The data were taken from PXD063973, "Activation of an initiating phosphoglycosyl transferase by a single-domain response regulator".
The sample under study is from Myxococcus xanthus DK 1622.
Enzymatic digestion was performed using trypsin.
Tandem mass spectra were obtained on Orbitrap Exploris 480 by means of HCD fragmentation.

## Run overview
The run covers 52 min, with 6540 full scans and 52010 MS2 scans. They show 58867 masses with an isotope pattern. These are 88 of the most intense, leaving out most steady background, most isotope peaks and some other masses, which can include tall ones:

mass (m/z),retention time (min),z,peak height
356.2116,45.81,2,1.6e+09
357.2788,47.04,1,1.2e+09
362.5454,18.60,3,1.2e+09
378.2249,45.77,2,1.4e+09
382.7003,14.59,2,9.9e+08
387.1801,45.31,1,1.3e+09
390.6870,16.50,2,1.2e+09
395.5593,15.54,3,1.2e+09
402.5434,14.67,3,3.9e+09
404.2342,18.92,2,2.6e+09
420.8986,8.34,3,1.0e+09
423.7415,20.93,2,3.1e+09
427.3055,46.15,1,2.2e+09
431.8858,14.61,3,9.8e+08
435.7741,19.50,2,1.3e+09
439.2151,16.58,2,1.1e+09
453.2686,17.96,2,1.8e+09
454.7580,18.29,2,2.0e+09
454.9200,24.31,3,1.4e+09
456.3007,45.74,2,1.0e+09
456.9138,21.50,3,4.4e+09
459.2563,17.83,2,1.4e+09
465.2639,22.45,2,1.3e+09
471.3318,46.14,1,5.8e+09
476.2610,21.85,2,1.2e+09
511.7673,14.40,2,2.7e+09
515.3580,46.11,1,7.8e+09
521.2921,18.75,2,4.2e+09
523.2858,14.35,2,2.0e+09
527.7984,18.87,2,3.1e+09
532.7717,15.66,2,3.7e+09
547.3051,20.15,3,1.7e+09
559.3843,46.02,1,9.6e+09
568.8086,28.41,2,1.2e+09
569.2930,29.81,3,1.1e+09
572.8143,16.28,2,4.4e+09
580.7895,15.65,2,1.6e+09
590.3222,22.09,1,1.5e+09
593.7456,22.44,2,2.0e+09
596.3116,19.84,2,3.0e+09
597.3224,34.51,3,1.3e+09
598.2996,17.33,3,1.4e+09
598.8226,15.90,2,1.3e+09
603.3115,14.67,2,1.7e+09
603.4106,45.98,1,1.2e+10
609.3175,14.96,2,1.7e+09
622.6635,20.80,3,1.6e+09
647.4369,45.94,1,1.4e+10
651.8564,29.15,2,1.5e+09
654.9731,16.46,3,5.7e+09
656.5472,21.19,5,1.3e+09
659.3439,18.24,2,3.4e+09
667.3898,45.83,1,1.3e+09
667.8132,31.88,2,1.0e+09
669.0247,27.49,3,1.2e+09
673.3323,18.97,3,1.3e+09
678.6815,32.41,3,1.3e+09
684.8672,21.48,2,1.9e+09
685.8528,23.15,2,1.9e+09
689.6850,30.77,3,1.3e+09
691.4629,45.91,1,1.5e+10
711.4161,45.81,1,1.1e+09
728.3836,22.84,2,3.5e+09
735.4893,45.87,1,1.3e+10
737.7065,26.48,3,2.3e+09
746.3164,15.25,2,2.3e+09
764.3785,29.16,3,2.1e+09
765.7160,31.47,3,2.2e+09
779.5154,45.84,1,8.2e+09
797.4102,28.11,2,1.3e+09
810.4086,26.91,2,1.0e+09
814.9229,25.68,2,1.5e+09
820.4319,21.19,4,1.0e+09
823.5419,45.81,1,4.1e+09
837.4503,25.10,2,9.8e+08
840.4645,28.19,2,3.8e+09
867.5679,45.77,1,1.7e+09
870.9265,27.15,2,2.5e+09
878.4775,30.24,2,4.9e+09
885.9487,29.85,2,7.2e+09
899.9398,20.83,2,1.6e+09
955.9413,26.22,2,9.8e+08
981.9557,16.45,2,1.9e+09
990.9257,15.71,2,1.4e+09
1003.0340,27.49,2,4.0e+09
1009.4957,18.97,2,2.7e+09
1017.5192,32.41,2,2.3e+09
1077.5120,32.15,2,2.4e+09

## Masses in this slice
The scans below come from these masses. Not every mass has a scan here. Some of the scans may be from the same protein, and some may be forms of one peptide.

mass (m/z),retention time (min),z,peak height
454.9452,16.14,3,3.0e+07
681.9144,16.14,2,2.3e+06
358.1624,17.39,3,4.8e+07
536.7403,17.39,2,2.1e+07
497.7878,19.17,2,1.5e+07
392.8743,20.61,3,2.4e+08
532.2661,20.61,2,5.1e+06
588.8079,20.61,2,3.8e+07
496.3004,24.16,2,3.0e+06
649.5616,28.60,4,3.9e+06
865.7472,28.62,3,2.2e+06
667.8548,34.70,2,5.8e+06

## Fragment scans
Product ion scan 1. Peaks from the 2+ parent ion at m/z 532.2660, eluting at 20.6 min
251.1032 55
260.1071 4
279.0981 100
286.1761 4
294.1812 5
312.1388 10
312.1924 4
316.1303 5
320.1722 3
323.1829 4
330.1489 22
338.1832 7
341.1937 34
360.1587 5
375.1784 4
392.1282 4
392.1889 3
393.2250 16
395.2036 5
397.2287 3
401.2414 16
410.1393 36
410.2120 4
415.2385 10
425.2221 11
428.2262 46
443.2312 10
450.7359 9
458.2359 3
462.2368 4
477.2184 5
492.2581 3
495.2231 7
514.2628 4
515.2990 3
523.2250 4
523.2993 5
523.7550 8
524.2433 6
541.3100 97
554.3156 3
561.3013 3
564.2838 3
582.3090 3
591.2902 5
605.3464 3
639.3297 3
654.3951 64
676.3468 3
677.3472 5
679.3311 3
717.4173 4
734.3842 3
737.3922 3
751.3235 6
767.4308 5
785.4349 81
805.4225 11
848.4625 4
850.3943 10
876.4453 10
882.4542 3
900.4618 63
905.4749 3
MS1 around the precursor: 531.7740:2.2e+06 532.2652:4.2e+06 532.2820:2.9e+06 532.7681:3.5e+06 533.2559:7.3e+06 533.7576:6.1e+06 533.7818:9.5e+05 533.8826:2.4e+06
Match: YDMILSHGK
ID confidence: near certain, 99%
Other possibilities: none
Protein: PrkA protein (prkA, Q1D060)
Peak labels: y3 (341.1937) | y4 (428.2262) | y5 (541.3100) | y6 (654.3951) | y7 (785.4349) | y7++ (393.2250) | y8 (900.4618) | y8++ (450.7359) | b2 (279.0981) | b3 (410.1393) | b4 (523.2250) | y3-H2O (323.1829) | y4-H2O (410.2120) | y5-H2O (523.2993) | y7-H2O (767.4308) | y8-H2O (882.4542) | b3-H2O (392.1282) | a2 (251.1032) | prec-NH3++ (523.7550) | internal LSH-H2O (320.1722) | internal LSH (338.1832) | internal DMI (360.1587) | internal LSHG (395.2036)

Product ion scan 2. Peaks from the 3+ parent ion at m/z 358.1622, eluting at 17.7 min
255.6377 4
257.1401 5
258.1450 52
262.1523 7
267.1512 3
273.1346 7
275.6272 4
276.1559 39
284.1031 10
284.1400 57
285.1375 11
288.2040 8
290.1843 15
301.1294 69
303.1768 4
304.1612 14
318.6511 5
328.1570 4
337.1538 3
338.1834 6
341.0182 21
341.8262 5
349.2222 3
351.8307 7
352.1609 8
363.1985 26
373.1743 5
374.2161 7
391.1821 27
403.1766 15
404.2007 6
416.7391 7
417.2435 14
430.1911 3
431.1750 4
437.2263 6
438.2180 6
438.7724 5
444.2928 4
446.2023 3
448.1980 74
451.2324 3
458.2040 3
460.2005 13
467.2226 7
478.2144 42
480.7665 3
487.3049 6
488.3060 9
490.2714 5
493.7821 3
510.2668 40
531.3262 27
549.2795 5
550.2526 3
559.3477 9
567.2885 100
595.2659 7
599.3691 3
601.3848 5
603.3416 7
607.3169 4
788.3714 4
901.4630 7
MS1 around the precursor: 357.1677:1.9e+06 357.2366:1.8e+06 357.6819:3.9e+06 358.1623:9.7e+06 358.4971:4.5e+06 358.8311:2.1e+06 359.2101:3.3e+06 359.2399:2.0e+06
Match: YHFFSDEK
ID confidence: near certain, 99%
Other possibilities: none
Protein: PrkA protein (prkA, Q1D060)
Peak labels: y2 (276.1559) | y3 (391.1821) | y4 (478.2144) | b2 (301.1294) | b3 (448.1980) | b4 (595.2659) | y2-H2O (258.1450) | y3-H2O (373.1743) | y4-H2O (460.2005) | y7-H2O++ (446.2023) | b3-H2O (430.1911) | a2 (273.1346) | prec-H2O+++ (352.1609)

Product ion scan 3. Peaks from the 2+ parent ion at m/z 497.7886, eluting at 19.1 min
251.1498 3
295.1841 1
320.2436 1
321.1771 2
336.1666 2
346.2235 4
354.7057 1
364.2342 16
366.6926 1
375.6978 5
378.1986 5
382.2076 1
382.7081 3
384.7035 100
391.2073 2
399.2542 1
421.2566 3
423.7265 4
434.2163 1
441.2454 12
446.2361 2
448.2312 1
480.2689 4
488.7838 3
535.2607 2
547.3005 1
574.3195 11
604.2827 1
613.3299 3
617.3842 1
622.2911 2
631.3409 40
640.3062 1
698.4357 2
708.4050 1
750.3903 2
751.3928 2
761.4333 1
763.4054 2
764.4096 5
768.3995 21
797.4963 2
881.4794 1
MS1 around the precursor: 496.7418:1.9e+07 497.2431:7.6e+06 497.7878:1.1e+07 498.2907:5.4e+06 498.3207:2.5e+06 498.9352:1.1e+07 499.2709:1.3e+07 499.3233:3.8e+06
Match: LLHGPVGSSK
ID confidence: near certain, 99%
Other possibilities: none
Protein: PrkA protein (prkA, Q1D060)
Peak labels: y3 (321.1771) | y4 (378.1986) | y6 (574.3195) | y7 (631.3409) | y8 (768.3995) | y8++ (384.7035) | y9 (881.4794) | y9++ (441.2454) | b3 (364.2342) | b4 (421.2566) | b8 (761.4333) | y7-H2O (613.3299) | y8-H2O (750.3903) | y8-H2O++ (375.6978) | b3-H2O (346.2235) | prec-H2O++ (488.7838) | internal LH (251.1498) | internal HGPV (391.2073)

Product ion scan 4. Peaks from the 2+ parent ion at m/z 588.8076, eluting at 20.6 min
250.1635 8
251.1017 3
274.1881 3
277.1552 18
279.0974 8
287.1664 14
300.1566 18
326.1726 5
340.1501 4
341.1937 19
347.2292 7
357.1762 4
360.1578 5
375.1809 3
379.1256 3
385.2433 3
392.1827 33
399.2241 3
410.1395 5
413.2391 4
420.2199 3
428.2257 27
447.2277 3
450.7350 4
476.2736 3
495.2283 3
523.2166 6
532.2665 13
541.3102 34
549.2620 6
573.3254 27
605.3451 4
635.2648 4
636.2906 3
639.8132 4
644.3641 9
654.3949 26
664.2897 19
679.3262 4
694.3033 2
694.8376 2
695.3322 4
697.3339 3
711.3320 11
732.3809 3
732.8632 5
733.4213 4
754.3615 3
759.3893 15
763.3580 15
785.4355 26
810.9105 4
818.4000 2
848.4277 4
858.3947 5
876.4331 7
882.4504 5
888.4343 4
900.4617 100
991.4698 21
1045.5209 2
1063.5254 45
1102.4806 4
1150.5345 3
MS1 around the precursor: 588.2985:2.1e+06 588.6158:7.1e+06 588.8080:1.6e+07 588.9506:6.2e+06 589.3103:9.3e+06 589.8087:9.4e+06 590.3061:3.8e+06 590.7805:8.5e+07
Relative to scan 1, the neutral mass is about 113.08 Da heavier. The two peak together, so the shorter may have broken off the longer in the ion source. Recurring here: scan 1's y3, y4, y5, y6, y7, y8 and y8++. Moved by the same mass: that scan's b2 to 392.1827 (b3 here).
Match: IYDMILSHGK
ID confidence: near certain, 99%
Other possibilities: none
Protein: PrkA protein (prkA, Q1D060)
Peak labels: y3 (341.1937) | y4 (428.2257) | y5 (541.3102) | y6 (654.3949) | y7 (785.4355) | y8 (900.4617) | y8++ (450.7350) | y9 (1063.5254) | y9++ (532.2665) | b2 (277.1552) | b3 (392.1827) | y8-H2O (882.4504) | y9-H2O (1045.5209) | internal YD-CO (251.1017) | internal YD (279.0974) | internal DMI (360.1578) | internal YDM (410.1395)
Probable second peptide in the scan: AIDLVDEASSR [z=2] - b3 (300.1566) | b4 (413.2391) | y4 (420.2199) | y5 (549.2620) | y6 (664.2897) | y7 (763.3580) | y9 (991.4698)

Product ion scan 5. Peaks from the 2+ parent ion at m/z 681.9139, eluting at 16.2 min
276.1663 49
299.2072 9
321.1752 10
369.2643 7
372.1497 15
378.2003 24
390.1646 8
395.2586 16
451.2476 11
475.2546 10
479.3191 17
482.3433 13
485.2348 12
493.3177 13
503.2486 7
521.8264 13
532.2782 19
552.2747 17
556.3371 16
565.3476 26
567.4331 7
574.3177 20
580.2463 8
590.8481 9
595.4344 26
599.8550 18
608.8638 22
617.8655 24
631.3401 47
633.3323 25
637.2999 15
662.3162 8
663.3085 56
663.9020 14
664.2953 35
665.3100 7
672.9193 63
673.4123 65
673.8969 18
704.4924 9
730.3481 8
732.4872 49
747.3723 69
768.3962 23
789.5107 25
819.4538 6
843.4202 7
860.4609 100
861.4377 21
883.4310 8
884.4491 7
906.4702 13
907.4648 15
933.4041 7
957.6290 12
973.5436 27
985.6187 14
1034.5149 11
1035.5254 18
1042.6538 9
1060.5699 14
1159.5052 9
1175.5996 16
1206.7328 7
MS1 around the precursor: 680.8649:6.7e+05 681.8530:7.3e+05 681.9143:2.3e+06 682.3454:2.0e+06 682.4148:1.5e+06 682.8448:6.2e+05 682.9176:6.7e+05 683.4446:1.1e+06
Against scan 3, this peptide measures about 368.25 Da heavier. Recurring here: that scan's y3, y4, y6, y7 and y8. Moved by the same mass: scan 3's b3 to 732.4872 (b6 here), b4 to 789.5107 (b7 here).
Match: RVILLHGPVGSSK
ID confidence: near certain, 99%
Other possibilities: none
Protein: PrkA protein (prkA, Q1D060)
Peak labels: y3 (321.1752) | y4 (378.2003) | y6 (574.3177) | y7 (631.3401) | y8 (768.3962) | y12 (1206.7328) | b3 (369.2643) | b4 (482.3433) | b5 (595.4344) | b6 (732.4872) | b7 (789.5107) | b7++ (395.2586) | b9 (985.6187) | b9++ (493.3177) | b10 (1042.6538) | b10++ (521.8264) | b11++ (565.3476) | b12++ (608.8638) | b11-H2O++ (556.3371) | b12-H2O++ (599.8550) | a5 (567.4331) | a6 (704.4924) | a9 (957.6290) | prec-H2O++ (672.9193) | prec-NH3++ (673.4123)
Probable second peptide in the scan: STNSIINTGTAAGR [z=2] - b4 (390.1646) | b5 (503.2486) | y7 (633.3323) | y8 (747.3723) | y9 (860.4609) | y10 (973.5436) | y11 (1060.5699)

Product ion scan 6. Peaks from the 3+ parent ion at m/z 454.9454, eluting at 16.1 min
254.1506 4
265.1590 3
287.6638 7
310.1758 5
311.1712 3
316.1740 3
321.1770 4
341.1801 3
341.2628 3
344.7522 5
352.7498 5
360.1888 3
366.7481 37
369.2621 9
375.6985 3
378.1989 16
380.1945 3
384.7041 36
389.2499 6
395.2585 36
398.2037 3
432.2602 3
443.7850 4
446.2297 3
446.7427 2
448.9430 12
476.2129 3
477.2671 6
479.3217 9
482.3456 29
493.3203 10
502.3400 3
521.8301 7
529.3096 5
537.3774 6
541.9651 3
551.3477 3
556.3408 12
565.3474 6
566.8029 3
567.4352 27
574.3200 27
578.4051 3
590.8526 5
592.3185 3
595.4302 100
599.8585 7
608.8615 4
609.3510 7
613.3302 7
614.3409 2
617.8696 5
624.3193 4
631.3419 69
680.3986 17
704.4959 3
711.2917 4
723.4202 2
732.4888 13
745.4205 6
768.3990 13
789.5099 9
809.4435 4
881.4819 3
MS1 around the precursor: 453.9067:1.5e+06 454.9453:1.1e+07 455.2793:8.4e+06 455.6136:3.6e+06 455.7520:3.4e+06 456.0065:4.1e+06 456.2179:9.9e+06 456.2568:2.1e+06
Same neutral mass as scan 5, at another charge and at about the same time. Shared peaks include scan 5's b10++, b11++, b12++, y3, y4, y6, y7 and y8.
Match: RVILLHGPVGSSK
ID confidence: near certain, 99%
Other possibilities: none
Protein: PrkA protein (prkA, Q1D060)
Peak labels: y3 (321.1770) | y4 (378.1989) | y5 (477.2671) | y6 (574.3200) | y6++ (287.6638) | y7 (631.3419) | y7++ (316.1740) | y8 (768.3990) | y8++ (384.7041) | y9 (881.4819) | b3 (369.2621) | b4 (482.3456) | b5 (595.4302) | b6 (732.4888) | b6++ (366.7481) | b7 (789.5099) | b7++ (395.2585) | b8++ (443.7850) | b9++ (493.3203) | b10++ (521.8301) | b11++ (565.3474) | b12++ (608.8615) | y4-H2O (360.1888) | y7-H2O (613.3302) | y8-H2O++ (375.6985) | b5-NH3 (578.4051) | b11-H2O++ (556.3408) | b12-H2O++ (599.8585) | a3 (341.2628) | a5 (567.4352) | a6 (704.4959) | prec-H2O+++ (448.9430) | internal GPV (254.1506) | internal GPVG (311.1712) | internal PVGS (341.1801)

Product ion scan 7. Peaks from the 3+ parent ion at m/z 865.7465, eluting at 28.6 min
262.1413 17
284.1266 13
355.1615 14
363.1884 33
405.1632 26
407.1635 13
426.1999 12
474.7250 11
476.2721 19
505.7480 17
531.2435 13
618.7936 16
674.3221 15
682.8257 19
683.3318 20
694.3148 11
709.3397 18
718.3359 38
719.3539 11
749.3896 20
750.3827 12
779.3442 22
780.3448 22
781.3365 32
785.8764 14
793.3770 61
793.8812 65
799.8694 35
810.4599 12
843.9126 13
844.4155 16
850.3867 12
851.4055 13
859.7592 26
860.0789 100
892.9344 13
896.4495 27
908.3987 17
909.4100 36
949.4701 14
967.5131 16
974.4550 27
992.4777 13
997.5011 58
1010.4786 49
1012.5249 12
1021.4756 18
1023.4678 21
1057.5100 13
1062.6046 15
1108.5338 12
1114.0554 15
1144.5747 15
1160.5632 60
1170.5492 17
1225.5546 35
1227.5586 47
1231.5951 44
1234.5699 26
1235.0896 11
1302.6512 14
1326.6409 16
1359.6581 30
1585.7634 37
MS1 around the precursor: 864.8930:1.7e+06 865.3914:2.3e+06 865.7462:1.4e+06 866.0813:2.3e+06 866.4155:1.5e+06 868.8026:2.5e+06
Match: KGTEDYSKTPEGAAYTFSWLTDK
ID confidence: near certain, 99%
Other possibilities: none
Protein: PrkA protein (prkA, Q1D060)
Peak labels: y2 (262.1413) | y3 (363.1884) | y4 (476.2721) | y6 (749.3896) | y7 (896.4495) | y8 (997.5011) | y9 (1160.5632) | y10 (1231.5951) | y11 (1302.6512) | y12 (1359.6581) | y14 (1585.7634) | y14++ (793.3770) | y15++ (843.9126) | b5 (531.2435) | b6 (694.3148) | b7 (781.3365) | b9 (1010.4786) | b9++ (505.7480) | b11++ (618.7936) | b13++ (682.8257) | b14++ (718.3359) | b15++ (799.8694) | b16++ (850.3867) | y22-NH3++ (1225.5546) | b9-H2O (992.4777) | b14-H2O++ (709.3397) | b20-NH3++ (1108.5338) | prec-H2O+++ (859.7592) | prec-NH3+++ (860.0789) | internal PEG (284.1266) | internal PEGA (355.1615) | internal PEGAA (426.1999) | b13++ 13C (683.3318) | y14++ 13C (793.8812) | y15++ 13C (844.4155)

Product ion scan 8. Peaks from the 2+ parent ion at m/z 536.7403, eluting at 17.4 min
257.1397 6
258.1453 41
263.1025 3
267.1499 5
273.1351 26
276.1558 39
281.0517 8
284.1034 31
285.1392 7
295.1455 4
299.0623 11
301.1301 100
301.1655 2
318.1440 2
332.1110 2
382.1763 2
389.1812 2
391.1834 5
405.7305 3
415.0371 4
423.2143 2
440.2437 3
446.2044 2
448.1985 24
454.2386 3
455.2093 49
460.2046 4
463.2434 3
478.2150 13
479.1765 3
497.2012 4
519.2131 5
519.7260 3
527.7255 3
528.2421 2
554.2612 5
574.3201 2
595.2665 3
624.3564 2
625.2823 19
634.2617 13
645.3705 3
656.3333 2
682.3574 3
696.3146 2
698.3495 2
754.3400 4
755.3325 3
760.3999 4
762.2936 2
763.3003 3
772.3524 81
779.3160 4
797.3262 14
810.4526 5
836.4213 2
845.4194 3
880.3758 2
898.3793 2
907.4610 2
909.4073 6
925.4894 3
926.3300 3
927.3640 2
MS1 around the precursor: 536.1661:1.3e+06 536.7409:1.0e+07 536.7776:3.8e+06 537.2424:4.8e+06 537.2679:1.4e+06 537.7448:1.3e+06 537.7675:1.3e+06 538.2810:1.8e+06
Same neutral mass as scan 2, at another charge and at about the same time. Shared peaks include scan 2's b2, b3, b4, y2, y3 and y4.
Match: YHFFSDEK
ID confidence: near certain, 99%
Other possibilities: none
Protein: PrkA protein (prkA, Q1D060)
Peak labels: y2 (276.1558) | y3 (391.1834) | y4 (478.2150) | y5 (625.2823) | y6 (772.3524) | y7 (909.4073) | y7++ (455.2093) | b2 (301.1301) | b3 (448.1985) | b4 (595.2665) | b6 (797.3262) | y2-H2O (258.1453) | y4-H2O (460.2046) | y6-H2O (754.3400) | y6-NH3 (755.3325) | y7-H2O++ (446.2044) | b6-H2O (779.3160) | a2 (273.1351) | internal FF-CO (267.1499) | internal FF (295.1455) | internal SDE (332.1110) | internal FFS (382.1763) | internal FSDE (479.1765) | internal FFSD (497.2012)

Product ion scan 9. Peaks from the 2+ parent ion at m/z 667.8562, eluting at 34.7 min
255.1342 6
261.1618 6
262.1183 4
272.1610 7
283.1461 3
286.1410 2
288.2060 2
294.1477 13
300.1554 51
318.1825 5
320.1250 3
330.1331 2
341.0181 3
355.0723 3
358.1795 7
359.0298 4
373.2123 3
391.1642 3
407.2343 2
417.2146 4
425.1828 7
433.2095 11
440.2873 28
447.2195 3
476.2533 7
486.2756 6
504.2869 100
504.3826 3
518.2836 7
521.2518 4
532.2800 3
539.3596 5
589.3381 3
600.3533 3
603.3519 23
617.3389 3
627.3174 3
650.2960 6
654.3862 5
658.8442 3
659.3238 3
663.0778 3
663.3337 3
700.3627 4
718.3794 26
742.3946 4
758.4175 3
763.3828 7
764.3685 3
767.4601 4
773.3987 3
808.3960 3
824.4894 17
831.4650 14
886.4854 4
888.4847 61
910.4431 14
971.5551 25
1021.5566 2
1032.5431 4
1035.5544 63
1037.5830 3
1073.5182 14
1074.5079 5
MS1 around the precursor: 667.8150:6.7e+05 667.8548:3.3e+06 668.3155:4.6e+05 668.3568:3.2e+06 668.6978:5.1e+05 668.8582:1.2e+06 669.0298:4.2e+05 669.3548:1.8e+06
Match: DAIFGLDVPLM[Oxidation]K
ID confidence: near certain, 99%
Other possibilities: none
Protein: PrkA protein (prkA, Q1D060)
Peak labels: y2 (294.1477) | y3 (407.2343) | y4 (504.2869) | y5 (603.3519) | y6 (718.3794) | y7 (831.4650) | y8 (888.4847) | y9 (1035.5544) | y9++ (518.2836) | b3 (300.1554) | b4 (447.2195) | b6 (617.3389) | y4-CH4SO (440.2873) | y4-H2O (486.2756) | y6-CH4SO (654.3862) | y6-H2O (700.3627) | y8-CH4SO (824.4894) | y9-CH4SO (971.5551) | a3 (272.1610) | a6 (589.3381) | prec-H2O++ (658.8442) | internal IF (261.1618) | internal GLD (286.1410) | internal IFG (318.1825) | internal PLM[Oxidation] (358.1795) | internal FGLD (433.2095)

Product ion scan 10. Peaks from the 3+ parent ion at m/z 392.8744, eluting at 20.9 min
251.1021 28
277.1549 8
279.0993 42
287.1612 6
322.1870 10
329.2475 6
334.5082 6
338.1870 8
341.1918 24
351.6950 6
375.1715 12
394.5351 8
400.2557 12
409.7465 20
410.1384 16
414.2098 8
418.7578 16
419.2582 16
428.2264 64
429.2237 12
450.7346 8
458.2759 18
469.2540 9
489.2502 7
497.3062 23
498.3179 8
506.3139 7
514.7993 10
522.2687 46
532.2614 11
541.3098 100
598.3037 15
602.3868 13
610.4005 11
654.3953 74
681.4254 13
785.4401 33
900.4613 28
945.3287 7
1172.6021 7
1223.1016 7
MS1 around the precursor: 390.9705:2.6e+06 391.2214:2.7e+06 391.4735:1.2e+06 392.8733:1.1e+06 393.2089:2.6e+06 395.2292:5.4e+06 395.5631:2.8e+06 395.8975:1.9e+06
Same neutral mass as scan 4, at another charge and at about the same time. Shared peaks include scan 4's y3, y4, y5, y6, y7, y8, y8++ and y9++.
Match: IYDMILSHGK
ID confidence: near certain, 99%
Other possibilities: none
Protein: PrkA protein (prkA, Q1D060)
Peak labels: y3 (341.1918) | y4 (428.2264) | y5 (541.3098) | y6 (654.3953) | y7 (785.4401) | y8 (900.4613) | y8++ (450.7346) | y9++ (532.2614) | b2 (277.1549) | internal YD-CO (251.1021) | internal YD (279.0993) | internal YDM (410.1384)

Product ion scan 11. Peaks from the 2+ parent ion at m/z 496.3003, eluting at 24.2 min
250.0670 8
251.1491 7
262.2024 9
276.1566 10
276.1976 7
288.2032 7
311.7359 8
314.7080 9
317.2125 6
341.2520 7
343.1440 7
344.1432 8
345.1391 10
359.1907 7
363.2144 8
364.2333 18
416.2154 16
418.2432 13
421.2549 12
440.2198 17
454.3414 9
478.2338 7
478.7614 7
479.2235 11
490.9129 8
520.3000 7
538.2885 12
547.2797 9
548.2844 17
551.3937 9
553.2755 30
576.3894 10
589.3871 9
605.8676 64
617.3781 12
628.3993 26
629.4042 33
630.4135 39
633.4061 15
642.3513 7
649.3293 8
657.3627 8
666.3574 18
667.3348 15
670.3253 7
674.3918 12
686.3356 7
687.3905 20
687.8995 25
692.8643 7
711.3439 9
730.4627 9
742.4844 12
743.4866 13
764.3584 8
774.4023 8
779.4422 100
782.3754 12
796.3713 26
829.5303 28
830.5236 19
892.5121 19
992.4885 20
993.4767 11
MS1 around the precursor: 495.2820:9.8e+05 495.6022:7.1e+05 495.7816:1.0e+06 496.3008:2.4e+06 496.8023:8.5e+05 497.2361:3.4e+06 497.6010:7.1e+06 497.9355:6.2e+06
Match: VILLHGPVGS
ID confidence: near certain, 99%
Other possibilities: none
Protein: PrkA protein (prkA, Q1D060)
Peak labels: y4 (359.1907) | y5 (416.2154) | y6 (553.2755) | y7 (666.3574) | y8 (779.4422) | y9 (892.5121) | b5 (576.3894) | b6 (633.4061) | b6++ (317.2125) | b7 (730.4627) | b8 (829.5303) | internal LLH (364.2333) | internal LLHG (421.2549)

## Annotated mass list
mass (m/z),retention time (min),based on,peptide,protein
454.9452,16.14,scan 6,RVILLHGPVGSSK,prkA
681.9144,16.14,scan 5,RVILLHGPVGSSK,prkA
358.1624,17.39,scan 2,YHFFSDEK,prkA
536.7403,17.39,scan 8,YHFFSDEK,prkA
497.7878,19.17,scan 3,LLHGPVGSSK,prkA
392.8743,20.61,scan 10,IYDMILSHGK,prkA
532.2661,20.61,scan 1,YDMILSHGK,prkA
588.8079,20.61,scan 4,IYDMILSHGK,prkA
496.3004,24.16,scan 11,VILLHGPVGS,prkA
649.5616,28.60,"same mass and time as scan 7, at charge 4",KGTEDYSKTPEGAAYTFSWLTDK,prkA
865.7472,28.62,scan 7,KGTEDYSKTPEGAAYTFSWLTDK,prkA
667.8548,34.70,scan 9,DAIFGLDVPLM[Oxidation]K,prkA

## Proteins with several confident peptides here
- Scans 1, 2, 3, 4, 5, 6, 7, 8, 9, 10 and 11: 8 peptides of PrkA protein (prkA, Q1D060). These scans cover residues 52-61, 74-81, 86-97, 114-126 and 135-157 of its 687 residues.